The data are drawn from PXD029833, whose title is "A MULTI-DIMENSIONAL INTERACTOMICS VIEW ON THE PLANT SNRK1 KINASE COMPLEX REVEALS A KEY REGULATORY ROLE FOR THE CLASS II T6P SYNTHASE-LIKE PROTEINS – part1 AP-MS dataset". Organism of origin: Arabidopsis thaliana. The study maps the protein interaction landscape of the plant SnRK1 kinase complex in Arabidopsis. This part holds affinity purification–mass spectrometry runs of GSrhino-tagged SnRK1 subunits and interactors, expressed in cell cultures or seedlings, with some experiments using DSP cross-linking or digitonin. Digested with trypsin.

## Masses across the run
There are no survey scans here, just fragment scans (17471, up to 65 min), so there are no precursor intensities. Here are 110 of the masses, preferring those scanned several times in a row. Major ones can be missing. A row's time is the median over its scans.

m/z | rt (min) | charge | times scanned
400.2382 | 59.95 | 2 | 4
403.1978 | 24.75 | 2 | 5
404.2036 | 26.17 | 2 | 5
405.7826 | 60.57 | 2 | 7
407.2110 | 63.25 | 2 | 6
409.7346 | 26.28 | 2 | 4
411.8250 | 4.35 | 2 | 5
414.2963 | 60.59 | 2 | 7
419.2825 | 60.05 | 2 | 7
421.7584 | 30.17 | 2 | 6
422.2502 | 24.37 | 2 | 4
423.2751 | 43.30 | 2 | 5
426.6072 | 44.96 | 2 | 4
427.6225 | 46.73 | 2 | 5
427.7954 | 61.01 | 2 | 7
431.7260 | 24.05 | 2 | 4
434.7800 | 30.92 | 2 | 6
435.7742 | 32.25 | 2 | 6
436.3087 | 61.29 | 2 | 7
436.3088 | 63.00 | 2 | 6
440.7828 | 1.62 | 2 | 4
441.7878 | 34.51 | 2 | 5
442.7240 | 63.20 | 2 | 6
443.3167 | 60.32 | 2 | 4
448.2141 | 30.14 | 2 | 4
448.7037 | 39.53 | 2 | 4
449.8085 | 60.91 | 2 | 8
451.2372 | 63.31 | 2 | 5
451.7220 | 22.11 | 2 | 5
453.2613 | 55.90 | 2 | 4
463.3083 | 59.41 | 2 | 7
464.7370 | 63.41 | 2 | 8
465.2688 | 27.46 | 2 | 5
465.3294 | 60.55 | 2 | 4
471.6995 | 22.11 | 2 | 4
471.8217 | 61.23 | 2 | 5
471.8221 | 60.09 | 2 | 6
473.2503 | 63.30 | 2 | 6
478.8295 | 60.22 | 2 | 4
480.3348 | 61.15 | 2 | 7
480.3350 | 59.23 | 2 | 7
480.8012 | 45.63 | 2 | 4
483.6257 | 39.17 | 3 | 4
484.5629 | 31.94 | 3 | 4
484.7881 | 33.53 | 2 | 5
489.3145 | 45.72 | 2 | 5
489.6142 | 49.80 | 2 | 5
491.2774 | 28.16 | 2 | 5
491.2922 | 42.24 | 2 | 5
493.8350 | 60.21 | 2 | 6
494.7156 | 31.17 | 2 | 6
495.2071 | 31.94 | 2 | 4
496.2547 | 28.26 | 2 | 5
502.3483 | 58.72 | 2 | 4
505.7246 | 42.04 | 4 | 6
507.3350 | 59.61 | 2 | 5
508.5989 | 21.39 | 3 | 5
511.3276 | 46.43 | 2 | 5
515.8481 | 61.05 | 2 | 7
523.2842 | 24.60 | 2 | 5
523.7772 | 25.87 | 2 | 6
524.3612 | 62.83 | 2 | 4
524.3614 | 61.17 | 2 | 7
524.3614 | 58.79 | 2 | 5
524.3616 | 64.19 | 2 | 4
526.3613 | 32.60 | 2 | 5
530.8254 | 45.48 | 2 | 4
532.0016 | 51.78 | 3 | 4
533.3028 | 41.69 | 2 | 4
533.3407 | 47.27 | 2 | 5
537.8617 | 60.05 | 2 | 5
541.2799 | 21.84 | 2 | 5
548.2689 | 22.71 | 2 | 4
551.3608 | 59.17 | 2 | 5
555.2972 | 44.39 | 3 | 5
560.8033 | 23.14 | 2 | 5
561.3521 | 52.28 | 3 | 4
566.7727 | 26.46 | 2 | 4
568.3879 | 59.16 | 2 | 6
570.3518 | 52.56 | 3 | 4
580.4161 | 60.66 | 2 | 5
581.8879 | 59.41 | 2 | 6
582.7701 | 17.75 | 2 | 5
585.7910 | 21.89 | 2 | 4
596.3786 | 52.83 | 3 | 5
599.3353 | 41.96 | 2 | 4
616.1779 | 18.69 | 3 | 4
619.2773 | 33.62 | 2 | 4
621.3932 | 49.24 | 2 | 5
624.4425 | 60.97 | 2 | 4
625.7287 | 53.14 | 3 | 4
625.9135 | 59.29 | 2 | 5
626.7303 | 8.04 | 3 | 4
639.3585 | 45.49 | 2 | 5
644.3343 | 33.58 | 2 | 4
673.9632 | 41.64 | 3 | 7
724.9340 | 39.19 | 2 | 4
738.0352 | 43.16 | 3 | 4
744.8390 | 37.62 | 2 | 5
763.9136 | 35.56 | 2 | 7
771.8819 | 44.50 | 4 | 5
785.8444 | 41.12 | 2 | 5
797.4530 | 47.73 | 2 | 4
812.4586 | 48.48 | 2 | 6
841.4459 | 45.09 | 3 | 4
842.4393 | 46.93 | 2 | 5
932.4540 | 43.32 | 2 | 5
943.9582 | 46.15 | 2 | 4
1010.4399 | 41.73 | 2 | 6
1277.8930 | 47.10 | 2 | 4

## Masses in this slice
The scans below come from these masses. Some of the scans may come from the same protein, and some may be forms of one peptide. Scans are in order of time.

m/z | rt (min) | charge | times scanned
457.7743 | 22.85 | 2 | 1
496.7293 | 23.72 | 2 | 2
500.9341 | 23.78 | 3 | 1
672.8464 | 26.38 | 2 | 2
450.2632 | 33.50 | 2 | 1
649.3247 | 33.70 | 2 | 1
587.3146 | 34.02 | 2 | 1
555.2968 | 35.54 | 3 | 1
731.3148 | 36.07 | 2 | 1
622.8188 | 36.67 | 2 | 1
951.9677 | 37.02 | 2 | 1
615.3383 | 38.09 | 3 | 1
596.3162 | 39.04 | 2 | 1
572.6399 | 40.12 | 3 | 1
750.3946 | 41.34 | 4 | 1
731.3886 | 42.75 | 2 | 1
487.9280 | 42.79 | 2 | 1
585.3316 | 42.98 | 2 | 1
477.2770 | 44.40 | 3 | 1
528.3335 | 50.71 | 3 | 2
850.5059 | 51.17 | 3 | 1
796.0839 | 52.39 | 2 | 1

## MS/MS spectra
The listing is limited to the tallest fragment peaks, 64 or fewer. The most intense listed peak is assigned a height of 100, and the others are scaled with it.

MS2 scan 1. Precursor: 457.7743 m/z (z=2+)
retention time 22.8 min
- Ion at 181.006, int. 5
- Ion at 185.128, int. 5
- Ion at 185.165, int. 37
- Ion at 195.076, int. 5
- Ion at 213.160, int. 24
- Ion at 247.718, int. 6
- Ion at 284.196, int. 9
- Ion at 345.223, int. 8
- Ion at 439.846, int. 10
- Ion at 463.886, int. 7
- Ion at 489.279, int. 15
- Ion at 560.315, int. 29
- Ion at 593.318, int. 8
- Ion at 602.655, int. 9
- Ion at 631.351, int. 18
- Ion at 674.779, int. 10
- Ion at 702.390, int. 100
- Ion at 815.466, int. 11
Best match: VLAAAGVASR (0.99)
Matched peaks:
int(LA)	185.13
a2	185.17
b2	213.16
b3	284.20
y5	489.28
y6	560.32
y7	631.35
y8	702.39
y9	815.47

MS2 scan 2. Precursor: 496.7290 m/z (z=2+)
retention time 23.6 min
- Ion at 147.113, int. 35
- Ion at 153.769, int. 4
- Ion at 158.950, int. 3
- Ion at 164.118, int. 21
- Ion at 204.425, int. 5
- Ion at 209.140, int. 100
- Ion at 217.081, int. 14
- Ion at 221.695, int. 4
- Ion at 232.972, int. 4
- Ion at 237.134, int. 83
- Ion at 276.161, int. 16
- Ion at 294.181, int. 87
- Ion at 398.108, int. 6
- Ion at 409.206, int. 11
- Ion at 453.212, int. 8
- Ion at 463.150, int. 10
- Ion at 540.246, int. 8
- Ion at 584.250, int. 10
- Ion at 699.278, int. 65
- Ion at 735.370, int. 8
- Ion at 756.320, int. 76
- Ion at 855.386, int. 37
Best match: HVSEMDFK (0.99)
Matched peaks:
y1	147.11
a2	209.14
int(SE)	217.08
b2	237.13
y2	294.18
y3	409.21
b4	453.21
int(SEMD)	463.15
y4	540.25
b5	584.25
b6	699.28
y6	756.32
y7	855.39

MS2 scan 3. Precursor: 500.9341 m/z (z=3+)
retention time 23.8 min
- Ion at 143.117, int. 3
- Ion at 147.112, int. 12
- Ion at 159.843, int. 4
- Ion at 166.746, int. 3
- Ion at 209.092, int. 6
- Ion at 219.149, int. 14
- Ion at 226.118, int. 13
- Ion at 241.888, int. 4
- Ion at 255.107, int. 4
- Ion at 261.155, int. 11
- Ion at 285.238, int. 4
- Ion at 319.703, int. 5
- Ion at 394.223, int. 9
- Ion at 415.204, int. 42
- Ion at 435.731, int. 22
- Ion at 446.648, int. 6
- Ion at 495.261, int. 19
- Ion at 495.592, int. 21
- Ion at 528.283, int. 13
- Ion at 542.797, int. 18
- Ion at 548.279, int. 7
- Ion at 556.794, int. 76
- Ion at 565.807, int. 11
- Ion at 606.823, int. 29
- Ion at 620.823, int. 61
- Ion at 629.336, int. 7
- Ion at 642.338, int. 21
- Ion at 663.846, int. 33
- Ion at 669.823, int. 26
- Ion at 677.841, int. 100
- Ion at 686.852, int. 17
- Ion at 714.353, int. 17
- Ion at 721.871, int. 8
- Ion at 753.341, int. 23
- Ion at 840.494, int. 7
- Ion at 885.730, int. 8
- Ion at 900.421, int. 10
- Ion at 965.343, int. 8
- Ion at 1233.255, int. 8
Best match: RSGNIADRIEQNK (0.99)
Matched peaks:
y1	147.11
y2	261.16
y6++	394.22
b4	415.20
b8++	435.73
parent-NH3+++	495.26
parent-NH3+++ M+1	495.59
b5	528.28
b10-NH3++	548.28
b10++	556.79
b11++	620.82
y11++	629.34
y12-H2O++	663.85
b12++	677.84
b7	714.35

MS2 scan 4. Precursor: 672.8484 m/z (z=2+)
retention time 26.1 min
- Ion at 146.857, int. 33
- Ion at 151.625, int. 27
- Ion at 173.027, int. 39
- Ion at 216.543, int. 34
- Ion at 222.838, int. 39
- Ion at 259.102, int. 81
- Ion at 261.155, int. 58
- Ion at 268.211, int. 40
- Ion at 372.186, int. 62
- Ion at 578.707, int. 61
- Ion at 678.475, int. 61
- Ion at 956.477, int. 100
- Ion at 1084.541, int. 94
Compared with scan 3, the neutral mass is about 156.10 Da lighter. Recurring here: that scan's y2. Moved by the same mass: scan 3's b4 to 259.10 (b3 here), b5 to 372.19 (b4 here).
Best match: SGNIADRIEQNK (0.90)
Matched peaks:
b3	259.10
y2	261.16
b4	372.19
b9	956.48
b10	1084.54

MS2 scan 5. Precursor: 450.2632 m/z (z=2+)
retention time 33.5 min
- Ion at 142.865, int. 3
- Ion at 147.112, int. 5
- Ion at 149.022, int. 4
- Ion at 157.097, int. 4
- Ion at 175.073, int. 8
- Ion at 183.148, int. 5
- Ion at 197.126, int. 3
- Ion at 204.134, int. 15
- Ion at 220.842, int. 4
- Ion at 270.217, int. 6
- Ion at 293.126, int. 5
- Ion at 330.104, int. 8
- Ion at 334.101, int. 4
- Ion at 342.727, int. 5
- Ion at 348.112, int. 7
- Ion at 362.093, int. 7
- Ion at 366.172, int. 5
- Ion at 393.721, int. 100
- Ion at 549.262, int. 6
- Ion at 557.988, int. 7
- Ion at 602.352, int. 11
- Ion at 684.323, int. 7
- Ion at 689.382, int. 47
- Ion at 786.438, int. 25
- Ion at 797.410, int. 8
Best match: LPSDLGLGK (0.99)
Matched peaks:
y1	147.11
a2	183.15
y2	204.13
y8++	393.72
y6	602.35
y7	689.38
y8	786.44

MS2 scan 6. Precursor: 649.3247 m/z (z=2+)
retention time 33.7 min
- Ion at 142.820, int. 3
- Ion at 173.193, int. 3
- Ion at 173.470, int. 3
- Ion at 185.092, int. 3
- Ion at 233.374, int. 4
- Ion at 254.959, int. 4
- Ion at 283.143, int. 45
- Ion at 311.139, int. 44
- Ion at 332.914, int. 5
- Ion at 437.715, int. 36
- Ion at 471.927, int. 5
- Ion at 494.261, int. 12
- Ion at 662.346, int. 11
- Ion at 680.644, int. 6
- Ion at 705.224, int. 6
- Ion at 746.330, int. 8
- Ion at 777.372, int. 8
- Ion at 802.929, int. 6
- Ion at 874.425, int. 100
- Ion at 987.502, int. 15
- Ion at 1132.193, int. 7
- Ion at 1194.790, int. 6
Best match: FYLPDETERK (0.90)
Matched peaks:
a2	283.14
b2	311.14
y7++	437.72
y8++	494.26
y5	662.35
y6	777.37
y7	874.43
y8	987.50

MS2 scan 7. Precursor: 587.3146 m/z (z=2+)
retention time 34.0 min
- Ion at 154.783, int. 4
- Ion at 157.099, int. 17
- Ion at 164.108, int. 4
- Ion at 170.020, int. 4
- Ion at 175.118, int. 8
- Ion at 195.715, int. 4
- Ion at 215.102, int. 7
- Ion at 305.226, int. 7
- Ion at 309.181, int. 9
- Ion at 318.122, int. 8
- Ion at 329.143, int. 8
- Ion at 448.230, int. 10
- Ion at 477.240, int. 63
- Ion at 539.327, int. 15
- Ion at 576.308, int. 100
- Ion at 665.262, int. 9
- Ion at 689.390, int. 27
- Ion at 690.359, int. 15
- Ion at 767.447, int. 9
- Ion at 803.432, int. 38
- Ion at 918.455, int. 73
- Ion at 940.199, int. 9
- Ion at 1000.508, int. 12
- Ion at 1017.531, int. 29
Best match: GVVDNLVSNTR (0.99)
Matched peaks:
b2	157.10
y1	175.12
int(VD)	215.10
int(VDN)	329.14
y4	477.24
y5	576.31
y6	689.39
y7	803.43
y8	918.46
y9-NH3	1000.51
y9	1017.53

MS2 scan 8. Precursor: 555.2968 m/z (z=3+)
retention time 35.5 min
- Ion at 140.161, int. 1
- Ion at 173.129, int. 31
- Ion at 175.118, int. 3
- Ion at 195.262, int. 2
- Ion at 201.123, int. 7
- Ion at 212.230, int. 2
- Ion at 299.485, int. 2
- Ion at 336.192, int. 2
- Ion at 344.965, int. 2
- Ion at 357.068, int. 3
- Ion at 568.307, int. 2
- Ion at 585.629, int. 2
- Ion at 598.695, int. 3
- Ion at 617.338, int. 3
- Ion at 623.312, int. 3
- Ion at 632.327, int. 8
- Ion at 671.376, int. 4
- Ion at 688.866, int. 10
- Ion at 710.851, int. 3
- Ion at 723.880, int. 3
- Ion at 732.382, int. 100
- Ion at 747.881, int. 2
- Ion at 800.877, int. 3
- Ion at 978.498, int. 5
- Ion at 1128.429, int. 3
Best match: SLSIERPTYTNLNR (0.90)
Matched peaks:
a2	173.13
y1	175.12
b2	201.12
y5	617.34
b11-NH3++	623.31
y10++	632.33
y11++	688.87
y12++	732.38
y8	978.50

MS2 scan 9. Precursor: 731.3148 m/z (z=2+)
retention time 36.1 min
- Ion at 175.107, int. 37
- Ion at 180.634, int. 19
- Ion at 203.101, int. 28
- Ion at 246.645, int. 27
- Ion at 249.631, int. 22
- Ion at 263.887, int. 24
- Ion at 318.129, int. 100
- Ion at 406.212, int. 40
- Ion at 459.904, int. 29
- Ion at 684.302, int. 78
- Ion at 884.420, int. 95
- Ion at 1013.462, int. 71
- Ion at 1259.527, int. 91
Best match: TTDMETVYDMGAK (0.99)
Matched peaks:
a2	175.11
b2	203.10
b3	318.13
y4	406.21
y6	684.30
y8	884.42
y9	1013.46
y11	1259.53

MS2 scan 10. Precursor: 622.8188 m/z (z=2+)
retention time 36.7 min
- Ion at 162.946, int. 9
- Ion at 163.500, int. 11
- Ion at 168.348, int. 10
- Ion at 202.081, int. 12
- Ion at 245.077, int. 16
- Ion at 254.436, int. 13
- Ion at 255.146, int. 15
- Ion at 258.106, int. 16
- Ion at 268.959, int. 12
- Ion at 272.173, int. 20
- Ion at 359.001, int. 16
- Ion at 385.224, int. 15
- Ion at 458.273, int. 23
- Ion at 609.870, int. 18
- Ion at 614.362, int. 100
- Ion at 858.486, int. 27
Best match: AADEMIGVSVPR (0.90)
Matched peaks:
int(DE)	245.08
y2-NH3	255.15
b3	258.11
y2	272.17
y4	458.27
y6	614.36
y8	858.49

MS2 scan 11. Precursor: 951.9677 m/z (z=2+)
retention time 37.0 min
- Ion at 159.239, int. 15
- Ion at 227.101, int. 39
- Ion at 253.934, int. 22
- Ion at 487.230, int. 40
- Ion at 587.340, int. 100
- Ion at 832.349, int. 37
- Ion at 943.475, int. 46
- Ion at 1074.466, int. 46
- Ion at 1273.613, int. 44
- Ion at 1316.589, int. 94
Best match: RSQDESELELEPELTK (0.90)
Matched peaks:
int(EP)	227.10
b4	487.23
y5	587.34
b7	832.35
b9	1074.47
b11	1316.59

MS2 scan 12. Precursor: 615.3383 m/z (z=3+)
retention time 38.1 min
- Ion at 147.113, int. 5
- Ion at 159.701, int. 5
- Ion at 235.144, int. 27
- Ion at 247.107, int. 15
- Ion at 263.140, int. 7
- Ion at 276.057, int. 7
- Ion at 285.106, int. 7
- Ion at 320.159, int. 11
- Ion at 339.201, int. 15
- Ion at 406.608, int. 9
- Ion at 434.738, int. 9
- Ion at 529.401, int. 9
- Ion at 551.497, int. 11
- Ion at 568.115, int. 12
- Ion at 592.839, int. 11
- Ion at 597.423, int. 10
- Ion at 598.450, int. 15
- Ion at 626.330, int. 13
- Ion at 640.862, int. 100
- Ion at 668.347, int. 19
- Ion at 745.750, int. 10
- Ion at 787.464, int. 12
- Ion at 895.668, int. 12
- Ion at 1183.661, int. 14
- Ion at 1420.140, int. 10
Best match: YVGMLPPLDAPHHLRK (0.90)
Matched peaks:
y1	147.11
a2	235.14
b2	263.14
b3	320.16
y11++	640.86
y6	787.46
y10	1183.66

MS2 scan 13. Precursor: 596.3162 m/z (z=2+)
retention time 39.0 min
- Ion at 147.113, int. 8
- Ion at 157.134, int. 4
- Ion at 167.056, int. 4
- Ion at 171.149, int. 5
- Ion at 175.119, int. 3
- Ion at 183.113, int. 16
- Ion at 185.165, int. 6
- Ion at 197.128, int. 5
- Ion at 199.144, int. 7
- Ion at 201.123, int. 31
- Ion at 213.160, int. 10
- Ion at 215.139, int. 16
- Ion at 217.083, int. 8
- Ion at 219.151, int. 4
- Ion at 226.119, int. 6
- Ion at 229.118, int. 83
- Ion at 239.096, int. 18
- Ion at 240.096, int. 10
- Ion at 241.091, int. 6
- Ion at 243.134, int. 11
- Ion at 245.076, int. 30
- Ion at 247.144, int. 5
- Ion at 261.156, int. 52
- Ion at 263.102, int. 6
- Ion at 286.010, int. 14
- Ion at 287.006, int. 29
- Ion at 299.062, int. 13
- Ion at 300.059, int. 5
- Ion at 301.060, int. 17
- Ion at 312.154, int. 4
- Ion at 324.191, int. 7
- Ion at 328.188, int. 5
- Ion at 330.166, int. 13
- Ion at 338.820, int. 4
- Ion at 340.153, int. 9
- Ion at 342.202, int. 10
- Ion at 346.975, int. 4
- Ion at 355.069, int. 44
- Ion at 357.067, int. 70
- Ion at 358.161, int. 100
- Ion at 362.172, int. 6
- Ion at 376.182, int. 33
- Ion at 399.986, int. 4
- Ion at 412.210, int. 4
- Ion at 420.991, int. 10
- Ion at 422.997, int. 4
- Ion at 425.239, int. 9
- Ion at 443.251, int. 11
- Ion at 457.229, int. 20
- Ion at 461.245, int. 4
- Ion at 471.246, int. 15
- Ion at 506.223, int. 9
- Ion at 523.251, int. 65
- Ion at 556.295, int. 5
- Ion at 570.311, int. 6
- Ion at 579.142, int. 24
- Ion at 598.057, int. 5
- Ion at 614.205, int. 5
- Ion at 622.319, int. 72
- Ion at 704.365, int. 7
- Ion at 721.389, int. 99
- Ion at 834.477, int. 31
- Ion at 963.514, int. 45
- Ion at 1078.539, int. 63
Best match: IDEIVVFDNK (0.99)
Matched peaks:
y1	147.11
int(VV-CO)	171.15
int(IV-CO)	185.17
int(VV)	199.14
a2	201.12
int(IV)	213.16
int(EI-CO)	215.14
int(DE-CO)	217.08
int(VF-CO)	219.15
b2	229.12
int(EI)	243.13
int(DE)	245.08
int(VF)	247.14
y2	261.16
int(FD)	263.10
int(EIV-H2O)	324.19
a3	330.17
b3-H2O	340.15
int(EIV)	342.20
b3	358.16
int(VFD)	362.17
y3	376.18
a4	443.25
int(DEIV)	457.23
b4	471.25
y4-NH3	506.22
y4	523.25
b5	570.31
y5	622.32
y6-NH3	704.37
y6	721.39
y7	834.48
y8	963.51
y9	1078.54

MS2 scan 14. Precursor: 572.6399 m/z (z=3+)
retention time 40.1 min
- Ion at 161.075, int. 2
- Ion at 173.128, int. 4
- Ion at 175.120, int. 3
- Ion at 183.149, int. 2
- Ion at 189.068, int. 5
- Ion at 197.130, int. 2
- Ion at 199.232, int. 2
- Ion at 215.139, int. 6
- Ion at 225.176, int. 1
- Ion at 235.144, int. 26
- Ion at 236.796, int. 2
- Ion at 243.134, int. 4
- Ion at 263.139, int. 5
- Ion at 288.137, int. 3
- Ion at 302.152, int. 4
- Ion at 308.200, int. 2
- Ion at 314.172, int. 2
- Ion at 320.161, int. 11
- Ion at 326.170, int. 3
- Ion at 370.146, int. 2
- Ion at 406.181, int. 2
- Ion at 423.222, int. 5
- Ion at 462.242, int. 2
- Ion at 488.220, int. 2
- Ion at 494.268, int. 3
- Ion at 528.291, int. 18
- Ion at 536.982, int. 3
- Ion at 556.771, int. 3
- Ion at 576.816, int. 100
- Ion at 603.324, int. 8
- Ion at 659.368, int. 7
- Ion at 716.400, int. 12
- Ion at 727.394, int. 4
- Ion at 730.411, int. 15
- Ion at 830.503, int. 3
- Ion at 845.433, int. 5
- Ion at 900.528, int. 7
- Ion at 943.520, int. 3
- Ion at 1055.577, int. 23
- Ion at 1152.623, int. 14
Compared with scan 12, the neutral mass is about 128.10 Da lighter. The peaks in common include scan 12's b2 and b3. Shifted by that mass, divided by the ion's charge: scan 12's y6 to 659.37 (y5 here), y10 to 1055.58 (y9 here), y11++ to 576.82 (y10++ here).
Best match: YVGMLPPLDAPHHLR (0.99)
Matched peaks:
int(GM-CO)	161.08
y1	175.12
int(GM)	189.07
a2	235.14
b2	263.14
int(VGM)	288.14
b3-H2O	302.15
b3	320.16
int(PLD)	326.17
y7++	423.22
y9++	528.29
y10++	576.82
y5	659.37
y13++	727.39
y6	730.41
y7	845.43
y9	1055.58
y10	1152.62

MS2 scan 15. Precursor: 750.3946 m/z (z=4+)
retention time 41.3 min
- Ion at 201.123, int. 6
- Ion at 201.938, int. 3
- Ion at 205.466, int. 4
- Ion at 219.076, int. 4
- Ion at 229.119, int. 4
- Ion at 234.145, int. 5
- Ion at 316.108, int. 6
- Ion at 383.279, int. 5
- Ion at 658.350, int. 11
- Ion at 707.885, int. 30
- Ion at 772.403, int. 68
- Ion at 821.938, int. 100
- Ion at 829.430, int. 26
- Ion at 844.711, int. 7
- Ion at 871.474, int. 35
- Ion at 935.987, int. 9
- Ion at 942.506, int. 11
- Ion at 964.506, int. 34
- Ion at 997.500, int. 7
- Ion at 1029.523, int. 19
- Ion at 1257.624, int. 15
Best match: IKEETEVIEGEVVEVQIDRPASSGVASK (0.90)
Matched peaks:
int(EV-CO)	201.12
int(EV)	229.12
y2	234.15
y13++	658.35
y14++	707.89
y15++	772.40
y16++	821.94
b7	829.43
y17++	871.47
y18++	935.99
b8	942.51
y19++	964.51
b11	1257.62

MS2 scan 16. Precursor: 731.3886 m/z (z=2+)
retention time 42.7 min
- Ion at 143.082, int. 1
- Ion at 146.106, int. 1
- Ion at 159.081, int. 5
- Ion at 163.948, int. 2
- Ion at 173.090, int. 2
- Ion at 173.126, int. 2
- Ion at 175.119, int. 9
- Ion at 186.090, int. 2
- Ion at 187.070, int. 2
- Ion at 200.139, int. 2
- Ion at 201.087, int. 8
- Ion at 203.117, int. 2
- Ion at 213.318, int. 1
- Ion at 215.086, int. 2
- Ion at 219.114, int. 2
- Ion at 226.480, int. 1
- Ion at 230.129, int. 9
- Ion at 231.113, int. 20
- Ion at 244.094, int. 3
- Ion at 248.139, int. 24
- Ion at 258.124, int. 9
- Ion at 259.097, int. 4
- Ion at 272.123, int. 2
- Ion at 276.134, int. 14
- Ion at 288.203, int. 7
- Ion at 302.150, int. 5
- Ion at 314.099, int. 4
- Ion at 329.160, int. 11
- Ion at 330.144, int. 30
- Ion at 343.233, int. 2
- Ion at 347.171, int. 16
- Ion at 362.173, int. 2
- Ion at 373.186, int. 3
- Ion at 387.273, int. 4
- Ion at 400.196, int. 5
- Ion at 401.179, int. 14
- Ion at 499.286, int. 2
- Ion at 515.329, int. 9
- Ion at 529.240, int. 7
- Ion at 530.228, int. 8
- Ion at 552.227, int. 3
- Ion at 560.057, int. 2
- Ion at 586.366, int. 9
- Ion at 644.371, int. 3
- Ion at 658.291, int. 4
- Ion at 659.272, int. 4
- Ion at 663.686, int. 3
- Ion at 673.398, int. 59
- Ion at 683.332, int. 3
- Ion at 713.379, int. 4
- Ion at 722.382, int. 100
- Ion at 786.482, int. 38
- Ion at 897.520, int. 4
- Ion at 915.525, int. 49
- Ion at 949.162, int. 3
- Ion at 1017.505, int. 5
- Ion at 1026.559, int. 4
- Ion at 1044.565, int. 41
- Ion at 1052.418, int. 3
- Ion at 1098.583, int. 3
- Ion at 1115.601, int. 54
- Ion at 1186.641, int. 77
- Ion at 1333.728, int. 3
Best match: QFAAEEISAQVLR (0.99)
Matched peaks:
int(AA)	143.08
int(AE-CO)	173.09
y1	175.12
int(AE)	201.09
int(FA)	219.11
a2	248.14
b2-H2O	258.12
int(AAE)	272.12
b2	276.13
y2	288.20
b3-H2O	329.16
b3-NH3	330.14
b3	347.17
y3	387.27
b4-H2O	400.20
b4-NH3	401.18
y4	515.33
b5-H2O	529.24
b5-NH3	530.23
y5	586.37
b6-NH3	659.27
y6	673.40
parent-H2O++	722.38
y7	786.48
y8-H2O	897.52
y8	915.53
y9-H2O	1026.56
y9	1044.57
y10-NH3	1098.58
y10	1115.60
y11	1186.64

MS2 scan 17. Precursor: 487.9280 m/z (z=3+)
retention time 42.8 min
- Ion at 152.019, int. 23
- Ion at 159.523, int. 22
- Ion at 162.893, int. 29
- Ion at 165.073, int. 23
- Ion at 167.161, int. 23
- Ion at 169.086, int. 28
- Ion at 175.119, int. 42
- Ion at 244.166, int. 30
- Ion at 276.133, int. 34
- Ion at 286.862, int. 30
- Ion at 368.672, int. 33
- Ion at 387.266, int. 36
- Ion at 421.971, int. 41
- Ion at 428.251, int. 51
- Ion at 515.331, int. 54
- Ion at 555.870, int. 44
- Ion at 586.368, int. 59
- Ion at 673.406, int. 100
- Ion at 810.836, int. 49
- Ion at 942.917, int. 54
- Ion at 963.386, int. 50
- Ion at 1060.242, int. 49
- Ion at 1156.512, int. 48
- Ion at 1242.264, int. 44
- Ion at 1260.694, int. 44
The same neutral mass as scan 16, in a different charge state and at about the same time. The peaks in common include that scan's b2, y1, y3, y4, y5 and y6.
Best match: QFAAEEISAQVLR (0.99)
Matched peaks:
y1	175.12
b2	276.13
y3	387.27
y4	515.33
y5	586.37
y6	673.41

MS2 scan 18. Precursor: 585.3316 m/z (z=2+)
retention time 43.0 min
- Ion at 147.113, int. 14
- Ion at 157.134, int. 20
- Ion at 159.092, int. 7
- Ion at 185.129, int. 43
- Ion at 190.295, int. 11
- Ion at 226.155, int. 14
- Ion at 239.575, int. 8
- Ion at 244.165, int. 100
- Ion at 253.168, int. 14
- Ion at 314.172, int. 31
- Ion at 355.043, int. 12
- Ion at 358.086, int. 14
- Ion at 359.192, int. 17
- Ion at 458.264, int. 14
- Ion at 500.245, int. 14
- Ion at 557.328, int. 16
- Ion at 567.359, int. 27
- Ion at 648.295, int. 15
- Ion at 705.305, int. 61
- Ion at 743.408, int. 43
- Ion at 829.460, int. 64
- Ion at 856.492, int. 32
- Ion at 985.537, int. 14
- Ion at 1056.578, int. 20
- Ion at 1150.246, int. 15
Best match: LAELWVVDPK (0.99)
Matched peaks:
y1	147.11
a2	157.13
Imm-W	159.09
b2	185.13
y2-H2O	226.16
y2	244.17
b3	314.17
y3	359.19
y4	458.26
y5	557.33
y6	743.41
y7	856.49
y8	985.54
y9	1056.58

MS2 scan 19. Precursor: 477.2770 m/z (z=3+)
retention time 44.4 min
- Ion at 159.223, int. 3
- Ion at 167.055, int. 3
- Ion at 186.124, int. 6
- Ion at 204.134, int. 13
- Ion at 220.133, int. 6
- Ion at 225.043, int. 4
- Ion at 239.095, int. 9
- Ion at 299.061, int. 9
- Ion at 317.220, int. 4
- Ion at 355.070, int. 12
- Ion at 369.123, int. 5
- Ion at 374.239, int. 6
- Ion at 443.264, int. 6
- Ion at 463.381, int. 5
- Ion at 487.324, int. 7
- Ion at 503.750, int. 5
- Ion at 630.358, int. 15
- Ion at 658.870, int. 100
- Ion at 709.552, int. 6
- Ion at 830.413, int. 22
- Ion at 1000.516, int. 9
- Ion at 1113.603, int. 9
Best match: IGGFRLPSDLGLGK (0.90)
Matched peaks:
y2-H2O	186.12
y2	204.13
y3	317.22
y4	374.24
y5	487.32
y12++	630.36
y13++	658.87
b11	1113.60

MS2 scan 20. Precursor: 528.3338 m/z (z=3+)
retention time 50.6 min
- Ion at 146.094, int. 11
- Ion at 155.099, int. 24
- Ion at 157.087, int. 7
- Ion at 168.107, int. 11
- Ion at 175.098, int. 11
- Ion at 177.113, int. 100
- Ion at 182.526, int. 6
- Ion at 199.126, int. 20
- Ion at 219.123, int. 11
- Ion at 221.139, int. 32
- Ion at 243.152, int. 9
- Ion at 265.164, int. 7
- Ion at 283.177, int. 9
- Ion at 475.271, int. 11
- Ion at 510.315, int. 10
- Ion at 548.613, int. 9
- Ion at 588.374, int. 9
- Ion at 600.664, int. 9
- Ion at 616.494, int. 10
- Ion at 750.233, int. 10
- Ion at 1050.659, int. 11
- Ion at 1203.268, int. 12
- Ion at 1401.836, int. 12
Best match: not identified

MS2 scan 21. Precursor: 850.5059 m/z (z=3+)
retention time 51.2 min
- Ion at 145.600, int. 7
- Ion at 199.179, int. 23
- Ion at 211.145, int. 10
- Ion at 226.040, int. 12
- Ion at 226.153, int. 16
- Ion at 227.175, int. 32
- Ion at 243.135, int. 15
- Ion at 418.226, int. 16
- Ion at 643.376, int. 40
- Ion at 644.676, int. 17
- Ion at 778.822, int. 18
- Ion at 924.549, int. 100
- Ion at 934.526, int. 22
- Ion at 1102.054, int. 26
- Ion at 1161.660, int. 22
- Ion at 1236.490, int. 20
Best match: LLLELVEFSEKPLIPALPKPSSK via the M+1 peak (0.60)
Matched peaks:
a2	199.18
int(PL)	211.15
int(KP)	226.15
b2	227.18
int(LE)	243.14
y4	418.23
y6	643.38
y9	924.55
y17++	934.53
y21++	1161.66

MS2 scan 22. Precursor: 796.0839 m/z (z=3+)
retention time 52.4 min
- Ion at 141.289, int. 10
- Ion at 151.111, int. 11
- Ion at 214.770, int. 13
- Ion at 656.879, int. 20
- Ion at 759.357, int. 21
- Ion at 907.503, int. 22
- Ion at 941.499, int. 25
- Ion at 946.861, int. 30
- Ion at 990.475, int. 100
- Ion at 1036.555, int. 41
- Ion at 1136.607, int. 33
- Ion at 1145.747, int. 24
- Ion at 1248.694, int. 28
Best match: KGNLFVTFEVLFPSSLTDDQK via the M+1 peak (0.60)
Matched peaks:
b8	907.50
y9	990.48
b9	1036.56
b11	1248.69

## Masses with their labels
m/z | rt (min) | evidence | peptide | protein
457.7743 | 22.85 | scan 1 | VLAAAGVASR | SVR1
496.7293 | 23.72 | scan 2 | HVSEMDFK | Surfeit locus protein 6 (A0A654FYJ4)
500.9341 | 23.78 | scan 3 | RSGNIADRIEQNK | Surfeit locus protein 6 (A0A654FYJ4)
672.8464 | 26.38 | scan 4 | SGNIADRIEQNK | Surfeit locus protein 6 (A0A654FYJ4)
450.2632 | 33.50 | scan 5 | LPSDLGLGK | SVR1
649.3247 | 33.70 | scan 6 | FYLPDETERK | Surfeit locus protein 6 (A0A654FYJ4)
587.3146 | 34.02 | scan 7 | GVVDNLVSNTR | VIPP1
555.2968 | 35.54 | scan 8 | SLSIERPTYTNLNR | TUBA2
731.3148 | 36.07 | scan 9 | TTDMETVYDMGAK | RuvB-like helicase (A0A654GEZ2)
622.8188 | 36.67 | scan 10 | AADEMIGVSVPR | TIC
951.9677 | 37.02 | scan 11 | RSQDESELELEPELTK | hypothetical protein (A0A7G2FF39)
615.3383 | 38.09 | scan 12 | YVGMLPPLDAPHHLRK | hypothetical protein (A0A7G2FF39)
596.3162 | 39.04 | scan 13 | IDEIVVFDNK | hypothetical protein (A0A7G2FF39)
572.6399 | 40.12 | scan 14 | YVGMLPPLDAPHHLR | hypothetical protein (A0A7G2FF39)
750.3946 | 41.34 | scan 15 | IKEETEVIEGEVVEVQIDRPASSGVASK | RuvB-like helicase (A0A654GEZ2)
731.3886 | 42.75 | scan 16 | QFAAEEISAQVLR | HSP70-6 (or a close relative)
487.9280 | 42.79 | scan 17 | QFAAEEISAQVLR | HSP70-6 (or a close relative)
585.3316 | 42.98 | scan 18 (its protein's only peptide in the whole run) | LAELWVVDPK | BZIP18 (rests on one peptide)
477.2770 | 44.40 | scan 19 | IGGFRLPSDLGLGK | SVR1
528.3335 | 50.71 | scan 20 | unknown | -
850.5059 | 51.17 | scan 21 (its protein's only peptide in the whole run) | LLLELVEFSEKPLIPALPKPSSK via the M+1 peak (uncertain) | RanBP2-type domain-containing protein (A0A178W414), if the peptide is right (rests on one peptide)
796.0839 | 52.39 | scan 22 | KGNLFVTFEVLFPSSLTDDQK via the M+1 peak (uncertain) | ERDJ3B, if the peptide is right

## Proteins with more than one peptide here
- Scans 1, 5 and 19: 3 peptides of Putative ribosomal large subunit pseudouridine synthase SVR1, chloroplastic (SVR1, Q8L960). These scans cover residues 165-174 and 381-394 of its 410 residues.
- Scans 2, 3, 4 and 6: 4 peptides of Surfeit locus protein 6 (AN1_LOCUS21330, A0A654FYJ4). These scans cover residues 16-23, 42-51 and 345-357 of its 386 residues.
- Scans 9 and 15: 2 peptides of RuvB-like helicase (AN1_LOCUS27104, A0A654GEZ2). These scans cover residues 127-154 and 162-174 of its 469 residues.
- Scans 11, 12, 13 and 14: 4 peptides of hypothetical protein (AT9943_LOCUS19557, A0A7G2FF39). These scans cover residues 7-22, 166-175 and 224-239 of its 430 residues.